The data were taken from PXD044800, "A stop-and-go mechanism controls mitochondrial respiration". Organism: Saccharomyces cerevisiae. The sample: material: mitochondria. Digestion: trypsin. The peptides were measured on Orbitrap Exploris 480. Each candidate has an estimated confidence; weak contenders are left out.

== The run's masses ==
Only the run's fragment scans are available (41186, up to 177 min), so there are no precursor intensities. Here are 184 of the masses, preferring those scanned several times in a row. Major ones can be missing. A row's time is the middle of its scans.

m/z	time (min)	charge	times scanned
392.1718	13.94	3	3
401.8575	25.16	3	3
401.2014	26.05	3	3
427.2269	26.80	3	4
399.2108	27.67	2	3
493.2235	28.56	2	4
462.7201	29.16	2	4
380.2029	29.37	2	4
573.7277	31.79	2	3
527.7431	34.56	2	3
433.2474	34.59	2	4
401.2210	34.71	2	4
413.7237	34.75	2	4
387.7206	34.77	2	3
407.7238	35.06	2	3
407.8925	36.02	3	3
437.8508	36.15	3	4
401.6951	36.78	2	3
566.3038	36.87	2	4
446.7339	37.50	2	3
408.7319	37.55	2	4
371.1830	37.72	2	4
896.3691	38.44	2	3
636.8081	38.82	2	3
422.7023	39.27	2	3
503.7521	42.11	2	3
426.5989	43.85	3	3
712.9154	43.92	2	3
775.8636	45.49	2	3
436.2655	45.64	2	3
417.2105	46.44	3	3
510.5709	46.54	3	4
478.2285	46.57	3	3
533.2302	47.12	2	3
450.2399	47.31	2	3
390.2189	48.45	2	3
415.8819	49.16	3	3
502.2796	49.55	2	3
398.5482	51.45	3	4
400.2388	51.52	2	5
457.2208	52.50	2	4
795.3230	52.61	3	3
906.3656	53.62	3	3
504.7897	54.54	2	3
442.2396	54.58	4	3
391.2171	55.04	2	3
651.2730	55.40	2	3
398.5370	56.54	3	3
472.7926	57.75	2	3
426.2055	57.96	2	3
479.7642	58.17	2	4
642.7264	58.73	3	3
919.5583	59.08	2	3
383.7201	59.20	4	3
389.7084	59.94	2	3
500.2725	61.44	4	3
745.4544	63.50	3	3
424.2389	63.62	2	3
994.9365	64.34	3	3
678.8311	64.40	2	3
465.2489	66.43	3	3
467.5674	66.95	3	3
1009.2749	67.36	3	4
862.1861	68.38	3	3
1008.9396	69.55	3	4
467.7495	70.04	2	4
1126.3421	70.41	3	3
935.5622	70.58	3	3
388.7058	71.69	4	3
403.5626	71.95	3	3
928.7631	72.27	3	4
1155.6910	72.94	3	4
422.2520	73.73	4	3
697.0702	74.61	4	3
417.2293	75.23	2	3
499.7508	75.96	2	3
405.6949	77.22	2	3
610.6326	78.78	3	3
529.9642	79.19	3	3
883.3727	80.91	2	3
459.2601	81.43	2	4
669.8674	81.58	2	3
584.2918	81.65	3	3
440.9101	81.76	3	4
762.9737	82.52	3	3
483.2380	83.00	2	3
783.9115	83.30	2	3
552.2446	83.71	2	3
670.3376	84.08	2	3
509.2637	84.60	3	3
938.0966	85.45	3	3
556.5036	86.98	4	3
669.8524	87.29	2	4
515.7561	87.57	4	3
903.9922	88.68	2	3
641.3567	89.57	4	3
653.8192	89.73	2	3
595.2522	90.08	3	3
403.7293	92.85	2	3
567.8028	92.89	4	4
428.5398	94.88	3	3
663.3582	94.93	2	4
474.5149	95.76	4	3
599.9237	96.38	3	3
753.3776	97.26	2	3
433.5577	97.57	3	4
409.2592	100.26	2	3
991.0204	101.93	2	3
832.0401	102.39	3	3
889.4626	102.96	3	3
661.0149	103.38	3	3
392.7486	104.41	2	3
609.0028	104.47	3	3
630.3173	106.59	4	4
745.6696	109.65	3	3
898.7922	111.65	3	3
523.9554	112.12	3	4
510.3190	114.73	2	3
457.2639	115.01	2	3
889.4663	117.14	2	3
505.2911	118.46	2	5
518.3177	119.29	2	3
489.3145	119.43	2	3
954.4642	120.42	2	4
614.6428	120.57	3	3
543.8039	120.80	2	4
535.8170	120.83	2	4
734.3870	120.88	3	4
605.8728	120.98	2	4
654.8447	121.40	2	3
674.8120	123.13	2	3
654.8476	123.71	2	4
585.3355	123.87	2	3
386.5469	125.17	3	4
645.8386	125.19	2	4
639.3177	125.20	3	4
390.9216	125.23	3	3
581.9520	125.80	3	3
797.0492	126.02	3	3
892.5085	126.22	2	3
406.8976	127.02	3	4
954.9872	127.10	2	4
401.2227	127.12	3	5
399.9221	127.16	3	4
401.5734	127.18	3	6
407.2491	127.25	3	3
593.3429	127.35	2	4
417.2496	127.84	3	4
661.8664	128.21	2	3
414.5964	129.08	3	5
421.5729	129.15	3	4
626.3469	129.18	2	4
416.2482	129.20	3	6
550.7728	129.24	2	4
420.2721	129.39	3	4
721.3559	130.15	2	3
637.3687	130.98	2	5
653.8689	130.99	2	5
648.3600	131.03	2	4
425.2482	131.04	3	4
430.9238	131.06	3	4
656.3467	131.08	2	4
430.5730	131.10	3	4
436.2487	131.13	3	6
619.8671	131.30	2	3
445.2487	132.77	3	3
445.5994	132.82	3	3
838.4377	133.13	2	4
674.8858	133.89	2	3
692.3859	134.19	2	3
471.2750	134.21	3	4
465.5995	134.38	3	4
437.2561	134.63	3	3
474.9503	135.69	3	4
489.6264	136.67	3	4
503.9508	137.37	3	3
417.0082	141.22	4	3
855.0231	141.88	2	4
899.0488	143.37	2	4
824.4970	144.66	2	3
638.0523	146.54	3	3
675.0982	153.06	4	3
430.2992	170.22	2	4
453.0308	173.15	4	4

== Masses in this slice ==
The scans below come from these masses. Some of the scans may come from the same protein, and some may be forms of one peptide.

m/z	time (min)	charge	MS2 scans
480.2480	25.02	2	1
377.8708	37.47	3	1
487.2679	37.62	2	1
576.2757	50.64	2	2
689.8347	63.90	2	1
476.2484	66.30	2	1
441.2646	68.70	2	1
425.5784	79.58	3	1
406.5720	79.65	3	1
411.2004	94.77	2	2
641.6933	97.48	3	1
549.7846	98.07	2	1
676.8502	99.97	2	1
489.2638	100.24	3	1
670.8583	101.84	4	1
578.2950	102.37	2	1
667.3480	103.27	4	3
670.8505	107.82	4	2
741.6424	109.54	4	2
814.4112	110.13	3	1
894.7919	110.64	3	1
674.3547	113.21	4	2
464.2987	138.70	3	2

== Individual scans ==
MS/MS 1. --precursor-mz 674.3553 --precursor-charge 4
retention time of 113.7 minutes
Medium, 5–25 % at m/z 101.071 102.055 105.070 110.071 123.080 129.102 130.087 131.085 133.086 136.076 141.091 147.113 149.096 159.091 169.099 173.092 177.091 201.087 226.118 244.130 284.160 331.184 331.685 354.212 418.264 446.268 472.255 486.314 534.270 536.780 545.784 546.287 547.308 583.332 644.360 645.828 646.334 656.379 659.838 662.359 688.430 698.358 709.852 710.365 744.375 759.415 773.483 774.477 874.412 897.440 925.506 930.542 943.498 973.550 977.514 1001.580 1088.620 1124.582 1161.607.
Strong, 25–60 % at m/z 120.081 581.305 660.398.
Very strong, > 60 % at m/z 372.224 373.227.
Peaks accounted for: nothing assigned
Match: unassigned

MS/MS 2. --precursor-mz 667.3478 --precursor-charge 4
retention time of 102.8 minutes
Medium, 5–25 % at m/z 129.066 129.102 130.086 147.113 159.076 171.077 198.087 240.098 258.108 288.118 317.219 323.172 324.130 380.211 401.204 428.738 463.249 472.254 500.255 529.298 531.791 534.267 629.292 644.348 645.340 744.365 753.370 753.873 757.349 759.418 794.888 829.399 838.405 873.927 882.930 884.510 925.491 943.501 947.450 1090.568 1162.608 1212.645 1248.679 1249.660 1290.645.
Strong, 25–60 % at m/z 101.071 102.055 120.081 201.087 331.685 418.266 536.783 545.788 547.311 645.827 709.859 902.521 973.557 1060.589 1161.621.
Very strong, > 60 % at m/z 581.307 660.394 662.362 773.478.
Peaks accounted for: 147.113 y(1) +K, 317.219 y(3) +GI, 418.266 y(4) +T, 547.311 y(5) +E, 660.394 y(6) +L, 773.478 y(7) +I, 902.521 y(8) +E, 973.557 y(9) +A, 1060.589 y(10) +S, 1248.679 y(12) +ST, 662.362 b(6), 331.685 b(6)^2, 759.418 b(7) +P, 380.211 b(7)^2, 428.738 b(8)^2 +P, 943.501 b(9) +S, 472.254 b(9)^2, 1090.568 b(10) +F, 545.788 b(10)^2, 581.307 b(11)^2 +A, 1290.645 b(12) +E, 645.827 b(12)^2, 709.859 b(13)^2 +Q, 753.370 b(14)^2 +S, 882.930 b(17)^2 +TSA, 947.450 b(18)^2 +E, 129.102 y(1)-H2O, 130.086 y(1)-NH3, 529.298 y(5)-H2O, 884.510 y(8)-H2O, 644.348 b(6)-H2O, 645.340 b(6)-NH3, 323.172 b(6)-NH3^2, 925.491 b(9)-H2O, 463.249 b(9)-H2O^2, 536.783 b(10)-H2O^2, 744.365 b(14)-H2O^2, 794.888 b(15)-H2O^2, 838.405 b(16)-H2O^2, 873.927 b(17)-H2O^2, 159.076 internal-SA, 201.087 internal-AE, 240.098 internal-EQ-H2O, 258.108 internal-EQ, 288.118 internal-SAE, 324.130 internal-HAD, 401.204 internal-SAEI, 534.267 internal-PIHAD, 629.292 internal-PPSFAE, 101.071 immonium Q, 102.055 immonium E, 120.081 immonium F, 753.873 b(14)^2+i
Match: KPIHADPPSFAEQSTSAEILETGIK (99%)

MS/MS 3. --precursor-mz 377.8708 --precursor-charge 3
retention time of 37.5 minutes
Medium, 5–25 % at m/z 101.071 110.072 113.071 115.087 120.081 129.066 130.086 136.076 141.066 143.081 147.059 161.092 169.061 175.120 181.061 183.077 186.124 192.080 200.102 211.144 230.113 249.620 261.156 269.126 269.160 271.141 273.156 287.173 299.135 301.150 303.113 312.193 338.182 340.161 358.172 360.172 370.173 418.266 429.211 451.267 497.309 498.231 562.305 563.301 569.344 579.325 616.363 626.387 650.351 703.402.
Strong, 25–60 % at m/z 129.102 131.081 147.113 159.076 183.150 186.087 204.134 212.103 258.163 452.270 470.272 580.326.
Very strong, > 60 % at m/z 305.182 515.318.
Peaks accounted for: 147.113 y(1) +K, 204.134 y(2) +G, 305.182 y(3) +T, 418.266 y(4) +I, 515.318 y(5) +P, 258.163 y(5)^2, 616.363 y(6) +T, 703.402 y(7) +S, 159.076 b(2) +AS, 230.113 b(3) +A, 301.150 b(4) +A, 429.211 b(5) +Q, 129.102 y(1)-H2O, 130.086 y(1)-NH3, 186.124 y(2)-H2O, 287.173 y(3)-H2O, 497.309 y(5)-H2O, 141.066 b(2)-H2O, 212.103 b(3)-H2O, 498.231 b(6)-H2O, 131.081 a(2), 273.156 a(4), 115.087 internal-AA-CO, 143.081 internal-AA, 183.150 internal-PI-CO, 200.102 internal-AQ, 211.144 internal-PI, 271.141 internal-AAQ, 312.193 internal-TPI, 358.172 internal-SAAQ, 101.071 immonium Q
Match: ASAAQSTPITGK (99%)

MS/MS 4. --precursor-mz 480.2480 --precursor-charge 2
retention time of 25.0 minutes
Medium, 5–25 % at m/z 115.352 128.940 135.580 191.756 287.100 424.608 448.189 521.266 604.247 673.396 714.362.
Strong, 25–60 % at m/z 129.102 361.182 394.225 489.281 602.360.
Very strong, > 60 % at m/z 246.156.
Peaks accounted for: 246.156 y(2) +AR, 361.182 y(3) +D, 489.281 y(4) +K, 602.360 y(5) +L, 673.396 y(6) +A, 394.225 y(7)^2 +N, 287.100 b(3) +GDN
Match: GDNALKDAR (99%)

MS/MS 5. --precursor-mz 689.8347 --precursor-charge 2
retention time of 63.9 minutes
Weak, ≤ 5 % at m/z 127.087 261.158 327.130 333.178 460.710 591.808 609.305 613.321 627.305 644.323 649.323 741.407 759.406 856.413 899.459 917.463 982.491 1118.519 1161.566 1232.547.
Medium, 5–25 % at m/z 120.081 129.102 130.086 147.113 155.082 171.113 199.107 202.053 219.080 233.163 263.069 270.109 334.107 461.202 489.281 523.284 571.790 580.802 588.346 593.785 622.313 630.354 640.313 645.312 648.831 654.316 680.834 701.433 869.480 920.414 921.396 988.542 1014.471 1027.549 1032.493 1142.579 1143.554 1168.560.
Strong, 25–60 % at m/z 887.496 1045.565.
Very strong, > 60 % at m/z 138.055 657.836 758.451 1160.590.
Peaks accounted for: 147.113 y(1) +K, 333.178 y(3) +GE, 489.281 y(4) +R, 588.346 y(5) +V, 701.433 y(6) +L, 758.451 y(7) +G, 887.496 y(8) +E, 988.542 y(9) +T, 1045.565 y(10) +G, 523.284 y(10)^2, 1160.590 y(11) +D, 580.802 y(11)^2, 654.316 y(12)^2 +M[+15.9949], 219.080 b(2) +AM[+15.9949], 334.107 b(3) +D, 1232.547 b(12), 129.102 y(1)-H2O, 130.086 y(1)-NH3, 869.480 y(8)-H2O, 1027.549 y(10)-H2O, 1142.579 y(11)-H2O, 1143.554 y(11)-NH3, 571.790 y(11)-H2O^2, 622.313 y(12)-CH4SO^2, 645.312 y(12)-H2O^2, 155.082 b(2)-CH4SO, 270.109 b(3)-CH4SO, 327.130 b(4)-CH4SO, 982.491 b(10)-CH4SO, 1168.560 b(12)-CH4SO, 657.836 prec-CH4SO^2, 680.834 prec-H2O^2, 171.113 internal-GL, 263.069 internal-M[+15.9949]D
Match: AM[+15.9949]DGTEGLVRGEK (99%)

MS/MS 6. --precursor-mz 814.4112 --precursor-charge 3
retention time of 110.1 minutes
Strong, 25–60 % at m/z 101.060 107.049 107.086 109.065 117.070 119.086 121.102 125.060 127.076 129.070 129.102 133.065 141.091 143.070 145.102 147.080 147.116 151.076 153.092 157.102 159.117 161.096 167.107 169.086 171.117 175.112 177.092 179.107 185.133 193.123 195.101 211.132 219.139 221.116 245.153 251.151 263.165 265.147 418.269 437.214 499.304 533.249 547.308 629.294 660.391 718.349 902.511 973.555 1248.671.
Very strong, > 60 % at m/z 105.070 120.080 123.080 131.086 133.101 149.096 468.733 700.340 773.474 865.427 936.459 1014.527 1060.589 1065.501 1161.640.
Against scan 2, the neutral mass is about 225.15 Da lighter. Shared peaks include that scan's y(4), y(5), y(6), y(7), y(8), y(9), y(10) and y(12). Shifted by that mass, divided by the ion's charge: that scan's b(6) to 437.214 (b(4) here), b(9) to 718.349 (b(7) here), b(10) to 865.427 (b(8) here), b(11)^2 to 468.733 (b(9)^2 here), b(12) to 1065.501 (b(10) here).
Peaks accounted for: 418.269 y(4), 547.308 y(5) +E, 660.391 y(6) +L, 773.474 y(7) +I, 902.511 y(8) +E, 973.555 y(9) +A, 1060.589 y(10) +S, 1161.640 y(11) +T, 1248.671 y(12) +S, 251.151 b(2) +IH, 437.214 b(4) +AD, 718.349 b(7) +PPS, 865.427 b(8) +F, 936.459 b(9) +A, 468.733 b(9)^2, 1065.501 b(10) +E, 533.249 b(10)^2, 129.102 y(1)-H2O, 700.340 b(7)-H2O, 629.294 internal-PPSFAE, 120.080 immonium F
Match: IHADPPSFAEQSTSAEILETGIK (99%)

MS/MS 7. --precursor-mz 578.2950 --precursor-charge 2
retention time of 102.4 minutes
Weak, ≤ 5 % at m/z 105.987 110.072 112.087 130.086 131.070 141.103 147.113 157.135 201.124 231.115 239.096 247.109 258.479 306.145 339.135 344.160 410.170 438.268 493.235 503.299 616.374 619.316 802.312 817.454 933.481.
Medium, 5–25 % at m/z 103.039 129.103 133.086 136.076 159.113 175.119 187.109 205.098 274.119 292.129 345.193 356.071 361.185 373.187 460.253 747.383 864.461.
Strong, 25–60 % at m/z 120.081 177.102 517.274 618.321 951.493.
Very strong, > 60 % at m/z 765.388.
Peaks accounted for: 175.119 y(1) +R, 361.185 y(3) +GE, 460.253 y(4) +V, 517.274 y(5) +G, 618.321 y(6) +T, 765.388 y(7) +F, 864.461 y(8) +V, 951.493 y(9) +S, 205.098 b(2) +GF, 292.129 b(3) +S, 344.160 y(3)-NH3, 747.383 y(7)-H2O, 933.481 y(9)-H2O, 274.119 b(3)-H2O, 373.187 b(4)-H2O, 177.102 a(2), 159.113 internal-SV-CO, 187.109 internal-SV, 306.145 internal-FTG, 112.087 immonium R-NH3, 120.081 immonium F
Match: GFSVFTGVGER (99%)

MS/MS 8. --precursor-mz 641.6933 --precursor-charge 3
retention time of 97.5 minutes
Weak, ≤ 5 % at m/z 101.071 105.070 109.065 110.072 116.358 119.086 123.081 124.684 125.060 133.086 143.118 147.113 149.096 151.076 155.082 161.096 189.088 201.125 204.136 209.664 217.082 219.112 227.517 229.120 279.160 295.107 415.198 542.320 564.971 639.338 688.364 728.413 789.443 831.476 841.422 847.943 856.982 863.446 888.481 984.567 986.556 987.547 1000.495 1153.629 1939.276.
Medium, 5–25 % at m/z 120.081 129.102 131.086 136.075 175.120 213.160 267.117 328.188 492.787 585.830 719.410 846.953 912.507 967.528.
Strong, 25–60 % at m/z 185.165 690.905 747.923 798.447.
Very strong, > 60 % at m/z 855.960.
Peaks accounted for: 175.120 y(1) +R, 984.567 y(9), 492.787 y(9)^2, 542.320 y(10)^2 +V, 585.830 y(11)^2 +S, 690.905 y(13)^2 +PI, 719.410 y(14)^2 +G, 747.923 y(15)^2 +G, 798.447 y(16)^2 +T, 855.960 y(17)^2 +D, 912.507 y(18)^2 +L, 213.160 b(2) +VL, 328.188 b(3) +D, 279.160 y(5)-H2O^2, 967.528 y(9)-NH3, 1153.629 y(11)-NH3, 789.443 y(16)-H2O^2, 846.953 y(17)-H2O^2, 185.165 a(2), 155.082 internal-GP, 189.088 internal-DT-CO, 201.125 internal-IS, 217.082 internal-DT, 229.120 internal-LD
Match: VLDTGGPISVPVGRETLGR (99%)

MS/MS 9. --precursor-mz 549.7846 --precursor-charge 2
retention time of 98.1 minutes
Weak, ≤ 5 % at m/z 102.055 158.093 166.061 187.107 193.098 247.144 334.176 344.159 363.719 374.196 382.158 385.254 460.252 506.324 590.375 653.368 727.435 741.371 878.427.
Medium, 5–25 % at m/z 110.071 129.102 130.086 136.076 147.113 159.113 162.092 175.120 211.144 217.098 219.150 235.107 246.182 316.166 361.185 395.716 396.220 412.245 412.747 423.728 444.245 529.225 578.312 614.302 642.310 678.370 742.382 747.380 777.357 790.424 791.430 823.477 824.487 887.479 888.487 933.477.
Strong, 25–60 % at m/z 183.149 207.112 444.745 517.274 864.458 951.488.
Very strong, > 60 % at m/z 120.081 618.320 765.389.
Against scan 7, this peptide measures about 57.02 Da lighter. Recurring here: scan 7's y(1), y(3), y(4), y(5), y(6), y(7), y(8) and y(9). Moved by the same mass: that scan's b(3) to 235.107 (b(2) here).
Peaks accounted for: 175.120 y(1) +R, 361.185 y(3) +GE, 460.252 y(4) +V, 517.274 y(5) +G, 618.320 y(6) +T, 765.389 y(7) +F, 864.458 y(8) +V, 951.488 y(9) +S, 235.107 b(2) +FS, 334.176 b(3) +V, 158.093 y(1)-NH3, 344.159 y(3)-NH3, 747.380 y(7)-H2O, 374.196 y(7)-H2O^2, 423.728 y(8)-H2O^2, 933.477 y(9)-H2O, 217.098 b(2)-H2O, 316.166 b(3)-H2O, 207.112 a(2), 159.113 internal-SV-CO, 187.107 internal-SV, 219.150 internal-VF-CO, 247.144 internal-VF, 102.055 immonium E, 120.081 immonium F
Match: FSVFTGVGER (99%)

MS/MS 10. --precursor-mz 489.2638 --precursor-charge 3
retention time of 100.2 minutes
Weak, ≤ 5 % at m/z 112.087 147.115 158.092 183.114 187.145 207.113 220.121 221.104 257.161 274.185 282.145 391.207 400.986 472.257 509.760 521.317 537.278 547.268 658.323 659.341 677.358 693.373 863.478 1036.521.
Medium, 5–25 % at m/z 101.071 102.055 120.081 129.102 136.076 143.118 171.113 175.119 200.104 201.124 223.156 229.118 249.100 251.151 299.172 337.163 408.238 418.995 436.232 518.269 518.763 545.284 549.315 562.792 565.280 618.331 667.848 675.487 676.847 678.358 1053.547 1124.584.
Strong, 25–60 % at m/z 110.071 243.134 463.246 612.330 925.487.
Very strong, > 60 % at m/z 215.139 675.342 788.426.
Peaks accounted for: 175.119 y(1) +R, 274.185 y(2) +V, 675.342 y(6), 788.426 y(7) +L, 925.487 y(8) +H, 463.246 y(8)^2, 1053.547 y(9) +Q, 1124.584 y(10) +A, 562.792 y(10)^2, 612.330 y(11)^2 +V, 676.847 y(12)^2 +E, 243.134 b(2) +LE, 678.358 b(6), 158.092 y(1)-NH3, 257.161 y(2)-NH3, 472.257 y(4)-NH3, 658.323 y(6)-NH3, 1036.521 y(9)-NH3, 518.269 y(9)-H2O^2, 518.763 y(9)-NH3^2, 667.848 y(12)-H2O^2, 537.278 b(10)-H2O^2, 215.139 a(2), 143.118 internal-VA-CO, 171.113 internal-VA, 183.114 internal-TV-H2O, 200.104 internal-AQ, 201.124 internal-TV, 223.156 internal-HL-CO, 229.118 internal-EV, 251.151 internal-HL, 299.172 internal-VAQ, 337.163 internal-AQH, 436.232 internal-VAQH, 101.071 immonium Q, 102.055 immonium E, 110.071 immonium H, 112.087 immonium R-NH3
Match: LEVAQHLGENTVR (99%)

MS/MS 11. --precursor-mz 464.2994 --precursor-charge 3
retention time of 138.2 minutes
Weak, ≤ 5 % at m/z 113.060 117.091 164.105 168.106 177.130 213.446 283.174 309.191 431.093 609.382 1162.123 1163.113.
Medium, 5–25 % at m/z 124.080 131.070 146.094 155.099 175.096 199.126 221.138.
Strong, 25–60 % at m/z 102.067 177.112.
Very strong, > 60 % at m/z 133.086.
Peaks accounted for: nothing assigned
Match: no confident match

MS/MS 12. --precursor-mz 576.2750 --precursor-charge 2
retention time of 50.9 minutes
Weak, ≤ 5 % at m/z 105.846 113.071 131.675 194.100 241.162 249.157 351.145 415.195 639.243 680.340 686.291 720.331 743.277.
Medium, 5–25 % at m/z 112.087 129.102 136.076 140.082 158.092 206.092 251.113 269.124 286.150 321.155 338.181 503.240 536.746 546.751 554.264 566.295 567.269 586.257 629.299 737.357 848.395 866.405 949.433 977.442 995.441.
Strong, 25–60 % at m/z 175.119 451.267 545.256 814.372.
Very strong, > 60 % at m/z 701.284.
Peaks accounted for: 175.119 y(1) +R, 338.181 y(2) +Y, 451.267 y(3) +L, 566.295 y(4) +D, 680.340 y(5) +N, 737.357 y(6) +G, 866.405 y(7) +E, 286.150 b(2) +[+27.9949]-TR, 415.195 b(3) +E, 586.257 b(5) +GN, 701.284 b(6) +D, 351.145 b(6)^2, 814.372 b(7) +L, 977.442 b(8) +Y, 158.092 y(1)-NH3, 321.155 y(2)-NH3, 720.331 y(6)-NH3, 848.395 y(7)-H2O, 503.240 y(8)-NH3^2, 269.124 b(2)-NH3, 949.433 a(8), 567.269 prec-H2O^2, 112.087 immonium R-NH3, 136.076 immonium Y
Match: [+27.9949]-TREGNDLYR (75%) or T[+27.9949]REGNDLYR (10%)
These differ only in where the modification sits.

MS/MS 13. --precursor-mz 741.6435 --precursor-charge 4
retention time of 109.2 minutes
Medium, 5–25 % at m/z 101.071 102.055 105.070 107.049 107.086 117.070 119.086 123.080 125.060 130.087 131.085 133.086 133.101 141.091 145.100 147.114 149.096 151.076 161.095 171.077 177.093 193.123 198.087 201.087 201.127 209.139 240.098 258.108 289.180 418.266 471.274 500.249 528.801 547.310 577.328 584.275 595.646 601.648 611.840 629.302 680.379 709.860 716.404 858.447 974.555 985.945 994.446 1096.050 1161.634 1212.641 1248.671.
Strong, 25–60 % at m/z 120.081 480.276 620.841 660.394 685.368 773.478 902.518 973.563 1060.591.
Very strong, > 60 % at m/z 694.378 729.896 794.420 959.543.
Peaks accounted for: 147.114 y(1) +K, 418.266 y(4) +TGI, 547.310 y(5) +E, 660.394 y(6) +L, 902.518 y(8) +EI, 973.563 y(9) +A, 1060.591 y(10) +S, 1161.634 y(11) +T, 1248.671 y(12) +S, 773.478 b(6), 959.543 b(8) +AD, 480.276 b(8)^2, 528.801 b(9)^2 +P, 577.328 b(10)^2 +P, 620.841 b(11)^2 +S, 694.378 b(12)^2 +F, 729.896 b(13)^2 +A, 794.420 b(14)^2 +E, 858.447 b(15)^2 +Q, 601.648 b(16)^3 +S, 1096.050 b(20)^2, 130.087 y(1)-NH3, 201.127 y(4)-NH3^2, 471.274 b(8)-H2O^2, 611.840 b(11)-H2O^2, 685.368 b(12)-H2O^2, 201.087 internal-AE, 240.098 internal-EQ-H2O, 258.108 internal-EQ, 500.249 internal-PPSFA, 101.071 immonium Q, 102.055 immonium E, 120.081 immonium F
Match: LRK[+27.9949]PIHADPPSFAEQSTSAEILETGIK (20%) or [+27.9949]-LRKPIHADPPSFAEQSTSAEILETGIK (15%)
These differ only in where the modification sits.

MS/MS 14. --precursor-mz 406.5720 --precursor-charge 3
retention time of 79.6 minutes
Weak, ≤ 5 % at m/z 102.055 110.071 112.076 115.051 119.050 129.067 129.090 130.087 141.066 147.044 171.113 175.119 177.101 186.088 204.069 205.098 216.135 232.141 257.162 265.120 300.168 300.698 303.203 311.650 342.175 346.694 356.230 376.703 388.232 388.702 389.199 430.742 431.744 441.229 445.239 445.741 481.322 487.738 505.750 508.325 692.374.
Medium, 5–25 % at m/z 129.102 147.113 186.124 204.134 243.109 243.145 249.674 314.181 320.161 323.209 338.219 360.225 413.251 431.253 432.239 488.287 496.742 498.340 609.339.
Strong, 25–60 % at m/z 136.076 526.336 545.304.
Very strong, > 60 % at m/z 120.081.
Peaks accounted for: 147.113 y(1) +K, 204.134 y(2) +G, 303.203 y(3) +V, 360.225 y(4) +G, 216.135 y(5)^2 +A, 488.287 y(6) +G, 545.304 y(7) +G, 692.374 y(8) +F, 346.694 y(8)^2, 431.744 y(10)^2 +GL, 115.051 b(2) +GG, 243.145 b(3) +K, 356.230 b(4) +I, 413.251 b(5) +G, 526.336 b(6) +L, 129.102 y(1)-H2O, 130.087 y(1)-NH3, 186.124 y(2)-H2O, 338.219 b(4)-H2O, 508.325 b(6)-H2O, 498.340 a(6), 129.067 internal-GA, 171.113 internal-IG, 177.101 internal-FG-CO, 186.088 internal-GGA, 205.098 internal-FG, 243.109 internal-GGAG, 120.081 immonium F
Match: GGKIGLFGGAGVGK (99%)

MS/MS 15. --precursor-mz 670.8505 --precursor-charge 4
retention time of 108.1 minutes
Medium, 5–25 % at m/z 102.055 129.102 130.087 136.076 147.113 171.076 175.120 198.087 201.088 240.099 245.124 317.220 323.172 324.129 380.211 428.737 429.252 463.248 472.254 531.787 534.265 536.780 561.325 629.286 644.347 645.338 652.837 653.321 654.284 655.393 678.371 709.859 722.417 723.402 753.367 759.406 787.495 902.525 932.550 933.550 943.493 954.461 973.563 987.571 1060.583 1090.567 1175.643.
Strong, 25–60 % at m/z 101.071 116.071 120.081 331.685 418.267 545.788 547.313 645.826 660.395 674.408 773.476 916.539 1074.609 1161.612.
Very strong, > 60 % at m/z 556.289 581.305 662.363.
Against scan 2, this peptide measures about 14.01 Da heavier. The peaks in common include that scan's b(13)^2, b(14)^2, y(1), y(3), y(4), y(5), y(6) and y(7). Moved by the same mass, divided by the ion's charge: that scan's b(18)^2 to 954.461, y(8) to 916.539, y(9) to 987.571, y(10) to 1074.609.
Peaks accounted for: 147.113 y(1) +K, 317.220 y(3) +GI, 418.267 y(4) +T, 547.313 y(5) +E, 660.395 y(6) +L, 773.476 y(7) +I, 916.539 y(8) +E[+14.0157], 987.571 y(9) +A, 1074.609 y(10) +S, 1175.643 y(11) +T, 662.363 b(6), 331.685 b(6)^2, 759.406 b(7) +P, 380.211 b(7)^2, 428.737 b(8)^2 +P, 943.493 b(9) +S, 472.254 b(9)^2, 1090.567 b(10) +F, 545.788 b(10)^2, 1161.612 b(11) +A, 581.305 b(11)^2, 645.826 b(12)^2 +E, 709.859 b(13)^2 +Q, 753.367 b(14)^2 +S, 954.461 b(18)^2, 129.102 y(1)-H2O, 130.087 y(1)-NH3, 644.347 b(6)-H2O, 645.338 b(6)-NH3, 323.172 b(6)-NH3^2, 463.248 b(9)-H2O^2, 536.780 b(10)-H2O^2, 201.088 internal-AE, 324.129 internal-HAD, 534.265 internal-PIHAD, 101.071 immonium Q, 102.055 immonium E, 120.081 immonium F
Match: KPIHADPPSFAEQSTSAE[+14.0157]ILETGIK (80%) or KPIHADPPSFAEQSTSAEILE[+14.0157]TGIK (5%)
These differ only in where the modification sits.

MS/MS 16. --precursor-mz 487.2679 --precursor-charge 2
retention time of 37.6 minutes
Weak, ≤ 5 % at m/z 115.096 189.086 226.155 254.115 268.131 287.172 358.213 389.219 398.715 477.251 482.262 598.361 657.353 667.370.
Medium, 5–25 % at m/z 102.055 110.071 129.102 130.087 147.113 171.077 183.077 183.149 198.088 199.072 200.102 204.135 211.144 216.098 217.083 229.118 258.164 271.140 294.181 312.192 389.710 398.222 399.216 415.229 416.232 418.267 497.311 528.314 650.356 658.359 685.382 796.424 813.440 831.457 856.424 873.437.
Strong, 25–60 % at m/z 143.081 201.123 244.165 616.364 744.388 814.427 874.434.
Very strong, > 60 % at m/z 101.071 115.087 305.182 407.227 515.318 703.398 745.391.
Against scan 3, the neutral mass is about 158.07 Da lighter. The peaks in common include that scan's y(1), y(2), y(3), y(4), y(5), y(5)^2, y(6) and y(7). Moved by the same mass: scan 3's b(4) to 143.081 (b(2) here), b(5) to 271.140 (b(3) here).
Peaks accounted for: 147.113 y(1) +K, 204.135 y(2) +G, 305.182 y(3) +T, 418.267 y(4) +I, 515.318 y(5) +P, 258.164 y(5)^2, 616.364 y(6) +T, 703.398 y(7) +S, 831.457 y(8) +Q, 416.232 y(8)^2, 143.081 b(2) +AA, 271.140 b(3) +Q, 129.102 y(1)-H2O, 130.087 y(1)-NH3, 287.172 y(3)-H2O, 497.311 y(5)-H2O, 598.361 y(6)-H2O, 685.382 y(7)-H2O, 813.440 y(8)-H2O, 814.427 y(8)-NH3, 407.227 y(8)-H2O^2, 254.115 b(3)-NH3, 115.087 a(2), 171.077 internal-ST-H2O, 183.149 internal-PI-CO, 189.086 internal-ST, 198.088 internal-QS-H2O, 200.102 internal-AQ, 211.144 internal-PI, 216.098 internal-QS, 294.181 internal-TPI-H2O, 312.192 internal-TPI, 101.071 immonium Q
Match: AAQSTPITGK (99%)

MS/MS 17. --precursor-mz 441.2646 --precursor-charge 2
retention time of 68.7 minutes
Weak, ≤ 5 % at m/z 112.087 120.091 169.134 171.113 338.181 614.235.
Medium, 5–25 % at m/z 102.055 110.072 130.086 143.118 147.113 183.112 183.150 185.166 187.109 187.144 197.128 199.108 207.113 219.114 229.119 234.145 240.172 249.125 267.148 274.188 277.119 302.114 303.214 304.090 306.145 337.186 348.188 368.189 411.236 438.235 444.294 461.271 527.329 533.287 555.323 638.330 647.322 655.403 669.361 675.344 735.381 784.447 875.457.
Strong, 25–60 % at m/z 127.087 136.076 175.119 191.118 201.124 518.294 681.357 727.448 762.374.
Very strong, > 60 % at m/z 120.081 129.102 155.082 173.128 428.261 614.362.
Peaks accounted for: 175.119 y(1) +R, 428.261 y(4) +PVG, 527.329 y(5) +V, 614.362 y(6) +S, 727.448 y(7) +I, 155.082 b(2) +GP, 411.236 y(4)-NH3, 337.186 b(4)-H2O, 127.087 a(2), 240.172 a(3), 112.087 immonium R-NH3
Match: GPISVPVGR (99%)

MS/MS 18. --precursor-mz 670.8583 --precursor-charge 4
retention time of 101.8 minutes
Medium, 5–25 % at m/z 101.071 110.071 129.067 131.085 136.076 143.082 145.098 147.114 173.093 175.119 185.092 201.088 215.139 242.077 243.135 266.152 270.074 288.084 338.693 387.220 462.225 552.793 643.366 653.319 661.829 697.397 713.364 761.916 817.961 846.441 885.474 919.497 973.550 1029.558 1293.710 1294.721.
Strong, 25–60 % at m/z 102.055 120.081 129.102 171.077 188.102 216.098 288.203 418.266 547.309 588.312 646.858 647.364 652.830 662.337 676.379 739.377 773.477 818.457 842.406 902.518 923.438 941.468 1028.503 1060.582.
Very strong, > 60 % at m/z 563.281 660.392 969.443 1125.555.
Peaks accounted for: nothing assigned
Match: no peptide assigned

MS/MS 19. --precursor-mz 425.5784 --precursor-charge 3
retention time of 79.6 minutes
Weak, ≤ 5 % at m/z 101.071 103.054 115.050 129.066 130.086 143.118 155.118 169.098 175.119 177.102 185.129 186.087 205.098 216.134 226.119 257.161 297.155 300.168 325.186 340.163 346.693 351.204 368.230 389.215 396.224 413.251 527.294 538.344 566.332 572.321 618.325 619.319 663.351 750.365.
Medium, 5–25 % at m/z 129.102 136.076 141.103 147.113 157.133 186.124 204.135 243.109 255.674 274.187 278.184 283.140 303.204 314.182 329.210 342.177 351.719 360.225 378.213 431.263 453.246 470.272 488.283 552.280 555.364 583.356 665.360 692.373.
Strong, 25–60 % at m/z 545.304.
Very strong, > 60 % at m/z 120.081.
Compared with scan 14, the neutral mass is about 57.02 Da heavier. Recurring here: scan 14's y(2), y(3), y(4), y(5)^2, y(6), y(7), y(8) and y(8)^2. Moved by the same mass: that scan's b(3) to 300.168, b(4) to 413.251, b(5) to 470.272, b(6) to 583.356.
Peaks accounted for: 147.113 y(1) +K, 204.135 y(2) +G, 303.204 y(3) +V, 360.225 y(4) +G, 431.263 y(5) +A, 216.134 y(5)^2, 488.283 y(6) +G, 545.304 y(7) +G, 692.373 y(8) +F, 346.693 y(8)^2, 115.050 b(2) +GG, 300.168 b(3) +K[+57.0215], 413.251 b(4) +I, 470.272 b(5) +G, 583.356 b(6) +L, 129.102 y(1)-H2O, 130.086 y(1)-NH3, 186.124 y(2)-H2O, 283.140 b(3)-NH3, 396.224 b(4)-NH3, 453.246 b(5)-NH3, 566.332 b(6)-NH3, 527.294 b(12)-H2O^2, 555.364 a(6), 101.071 internal-GA-CO, 129.066 internal-GA, 177.102 internal-FG-CO, 186.087 internal-GGA, 205.098 internal-FG, 243.109 internal-GGAG, 120.081 immonium F
Match: GGK[+57.0215]IGLFGGAGVGK (65%) or [+57.0215]-GGKIGLFGGAGVGK (10%)
These differ only in where the modification sits.

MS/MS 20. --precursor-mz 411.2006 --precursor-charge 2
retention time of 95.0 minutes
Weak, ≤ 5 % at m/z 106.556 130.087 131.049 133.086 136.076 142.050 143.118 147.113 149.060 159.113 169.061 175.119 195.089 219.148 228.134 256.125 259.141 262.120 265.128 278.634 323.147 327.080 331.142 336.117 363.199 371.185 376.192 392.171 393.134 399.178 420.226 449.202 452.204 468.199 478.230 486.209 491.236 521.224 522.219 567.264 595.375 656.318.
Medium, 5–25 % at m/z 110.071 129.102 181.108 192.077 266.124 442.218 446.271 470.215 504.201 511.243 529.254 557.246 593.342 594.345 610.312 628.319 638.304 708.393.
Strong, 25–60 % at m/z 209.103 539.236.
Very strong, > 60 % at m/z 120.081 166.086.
Peaks accounted for: 166.086 y(1) +F, 209.103 b(2) +AH, 266.124 b(3) +G, 323.147 b(4) +G, 470.215 b(5) +F, 557.246 b(6) +S, 656.318 b(7) +V, 452.204 b(5)-H2O, 539.236 b(6)-H2O, 638.304 b(7)-H2O, 181.108 a(2), 442.218 a(5), 529.254 a(6), 628.319 a(7), 195.089 internal-HG, 262.120 internal-GGF, 399.178 internal-HGGF, 110.071 immonium H, 120.081 immonium F
Match: AHGGFSVF (98%)

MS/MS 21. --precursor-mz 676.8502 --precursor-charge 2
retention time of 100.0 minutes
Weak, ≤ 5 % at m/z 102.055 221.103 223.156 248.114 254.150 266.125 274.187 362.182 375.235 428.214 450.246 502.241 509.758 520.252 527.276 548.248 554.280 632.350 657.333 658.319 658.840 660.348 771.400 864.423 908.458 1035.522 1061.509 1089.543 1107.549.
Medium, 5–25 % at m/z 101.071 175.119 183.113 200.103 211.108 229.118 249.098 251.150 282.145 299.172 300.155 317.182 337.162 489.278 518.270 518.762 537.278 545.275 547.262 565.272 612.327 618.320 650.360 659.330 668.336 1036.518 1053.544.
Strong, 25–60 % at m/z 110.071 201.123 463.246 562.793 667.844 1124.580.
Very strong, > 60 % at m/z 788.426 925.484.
Relative to scan 10, the neutral mass is about 113.08 Da lighter. Recurring here: that scan's y(2), y(7), y(8), y(8)^2, y(9), y(10), y(10)^2 and y(11)^2. Shifted by that mass: scan 10's b(6) to 565.272 (b(5) here).
Peaks accounted for: 175.119 y(1) +R, 274.187 y(2) +V, 375.235 y(3) +T, 489.278 y(4) +N, 618.320 y(5) +E, 788.426 y(7) +LG, 925.484 y(8) +H, 463.246 y(8)^2, 1053.544 y(9) +Q, 527.276 y(9)^2, 1124.580 y(10) +A, 562.793 y(10)^2, 612.327 y(11)^2 +V, 229.118 b(2) +EV, 300.155 b(3) +A, 428.214 b(4) +Q, 565.272 b(5) +H, 864.423 b(8) +LGE, 657.333 y(6)-H2O, 658.319 y(6)-NH3, 771.400 y(7)-NH3, 908.458 y(8)-NH3, 1036.518 y(9)-NH3, 518.270 y(9)-H2O^2, 518.762 y(9)-NH3^2, 1107.549 y(10)-NH3, 554.280 y(10)-NH3^2, 211.108 b(2)-H2O, 282.145 b(3)-H2O, 547.262 b(5)-H2O, 548.248 b(5)-NH3, 660.348 b(6)-H2O, 1061.509 b(10)-H2O, 102.055 a(1), 201.123 a(2), 537.278 a(5), 667.844 prec-H2O^2, 668.336 prec-NH3^2, 200.103 internal-AQ, 223.156 internal-HL-CO, 251.150 internal-HL, 266.125 internal-QH, 299.172 internal-VAQ, 337.162 internal-AQH, 450.246 internal-AQHL, 101.071 immonium Q, 110.071 immonium H
Match: EVAQHLGENTVR (99%)

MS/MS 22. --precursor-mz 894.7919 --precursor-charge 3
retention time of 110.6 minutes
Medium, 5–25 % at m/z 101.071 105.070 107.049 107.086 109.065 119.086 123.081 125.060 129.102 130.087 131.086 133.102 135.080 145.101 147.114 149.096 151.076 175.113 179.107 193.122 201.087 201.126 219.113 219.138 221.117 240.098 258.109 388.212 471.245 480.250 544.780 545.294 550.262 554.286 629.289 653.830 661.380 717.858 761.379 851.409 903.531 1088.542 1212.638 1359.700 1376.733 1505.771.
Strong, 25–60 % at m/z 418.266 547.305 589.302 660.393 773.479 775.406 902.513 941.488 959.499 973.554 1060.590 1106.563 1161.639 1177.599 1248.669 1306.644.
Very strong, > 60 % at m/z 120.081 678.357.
Peaks accounted for: 147.114 y(1) +K, 418.266 y(4) +TGI, 547.305 y(5) +E, 660.393 y(6) +L, 773.479 y(7) +I, 902.513 y(8) +E, 973.554 y(9) +A, 1060.590 y(10) +S, 1161.639 y(11) +T, 1248.669 y(12) +S, 1376.733 y(13) +Q, 1505.771 y(14) +E, 678.357 b(6), 775.406 b(7) +P, 388.212 b(7)^2, 959.499 b(9) +PS, 480.250 b(9)^2, 1106.563 b(10) +F, 1177.599 b(11) +A, 589.302 b(11)^2, 1306.644 b(12) +E, 653.830 b(12)^2, 717.858 b(13)^2 +Q, 761.379 b(14)^2 +S, 129.102 y(1)-H2O, 130.087 y(1)-NH3, 201.126 y(4)-NH3^2, 1359.700 y(13)-NH3, 941.488 b(9)-H2O, 471.245 b(9)-H2O^2, 1088.542 b(10)-H2O, 544.780 b(10)-H2O^2, 201.087 internal-AE, 219.113 internal-FA, 240.098 internal-EQ-H2O, 258.109 internal-EQ, 550.262 internal-PIH[+15.9949]AD, 629.289 internal-PPSFAE, 101.071 immonium Q, 120.081 immonium F
Match: KPIH[+15.9949]ADPPSFAEQSTSAEILETGIK (45%) or KP[+15.9949]IHADPPSFAEQSTSAEILETGIK (20%)
These differ only in where the modification sits.

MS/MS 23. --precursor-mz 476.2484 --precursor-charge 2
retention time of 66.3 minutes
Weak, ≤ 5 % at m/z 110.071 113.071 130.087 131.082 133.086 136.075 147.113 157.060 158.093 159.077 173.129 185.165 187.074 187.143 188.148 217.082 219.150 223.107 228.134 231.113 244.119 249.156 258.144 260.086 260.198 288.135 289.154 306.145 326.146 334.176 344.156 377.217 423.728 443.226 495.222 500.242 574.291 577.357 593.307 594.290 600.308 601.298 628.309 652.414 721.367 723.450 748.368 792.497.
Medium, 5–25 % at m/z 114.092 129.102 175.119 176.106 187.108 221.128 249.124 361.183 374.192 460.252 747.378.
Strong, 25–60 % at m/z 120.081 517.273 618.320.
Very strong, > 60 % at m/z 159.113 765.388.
Compared with scan 9, this peptide measures about 147.07 Da lighter. Recurring here: scan 9's y(1), y(3), y(4), y(5), y(6) and y(7). Moved by the same mass: that scan's b(3) to 187.108 (b(2) here).
Peaks accounted for: 175.119 y(1) +R, 361.183 y(3) +GE, 460.252 y(4) +V, 517.273 y(5) +G, 618.320 y(6) +T, 765.388 y(7) +F, 187.108 b(2) +SV, 334.176 b(3) +F, 158.093 y(1)-NH3, 344.156 y(3)-NH3, 443.226 y(4)-NH3, 500.242 y(5)-NH3, 600.308 y(6)-H2O, 601.298 y(6)-NH3, 747.378 y(7)-H2O, 748.368 y(7)-NH3, 374.192 y(7)-H2O^2, 423.728 y(8)-H2O^2, 159.113 a(2), 131.082 internal-TG-CO, 159.077 internal-TG, 221.128 internal-FT-CO, 231.113 internal-FT-H2O, 249.124 internal-FT, 258.144 internal-TGV, 288.135 internal-FTG-H2O, 306.145 internal-FTG, 120.081 immonium F
Match: SVFTGVGER (99%)

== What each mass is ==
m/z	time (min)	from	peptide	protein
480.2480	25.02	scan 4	GDNALKDAR	-
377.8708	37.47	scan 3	ASAAQSTPITGK	ATP2
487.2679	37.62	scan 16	AAQSTPITGK	ATP2
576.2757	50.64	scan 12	[+27.9949]-TREGNDLYR (site uncertain)	ATP2
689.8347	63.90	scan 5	AM[+15.9949]DGTEGLVRGEK	ATP2
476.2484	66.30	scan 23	SVFTGVGER	ATP2
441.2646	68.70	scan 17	GPISVPVGR	ATP2
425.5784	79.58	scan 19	GGK[+57.0215]IGLFGGAGVGK (uncertain)	ATP2, if the peptide is right
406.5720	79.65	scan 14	GGKIGLFGGAGVGK	ATP2
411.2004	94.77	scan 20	AHGGFSVF	ATP2
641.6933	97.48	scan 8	VLDTGGPISVPVGRETLGR	ATP2
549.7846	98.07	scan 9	FSVFTGVGER	ATP2
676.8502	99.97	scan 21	EVAQHLGENTVR	ATP2
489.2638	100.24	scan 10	LEVAQHLGENTVR	ATP2
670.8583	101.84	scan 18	no label	-
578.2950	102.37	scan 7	GFSVFTGVGER	ATP2
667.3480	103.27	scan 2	KPIHADPPSFAEQSTSAEILETGIK	ATP2
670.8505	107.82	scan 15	KPIHADPPSFAEQSTSAE[+14.0157]ILETGIK (site uncertain)	ATP2
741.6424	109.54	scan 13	LRK[+27.9949]PIHADPPSFAEQSTSAEILETGIK (only a guess)	ATP2, if the peptide is right
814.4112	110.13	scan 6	IHADPPSFAEQSTSAEILETGIK	ATP2
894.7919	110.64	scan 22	KPIH[+15.9949]ADPPSFAEQSTSAEILETGIK (only a guess)	ATP2, if the peptide is right
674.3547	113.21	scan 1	no label	-
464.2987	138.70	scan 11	no label	-

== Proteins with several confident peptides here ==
- Scans 2, 3, 5, 6, 7, 8, 9, 10, 12, 14, 15, 16, 17, 20, 21 and 23: 15 peptides of ATP synthase subunit beta, mitochondrial (ATP2, P00830). These scans cover residues 34-45, 81-93, 96-127, 148-172, 183-196 and 210-232 of its 511 residues. Scans 13, 19 and 22 may belong here too.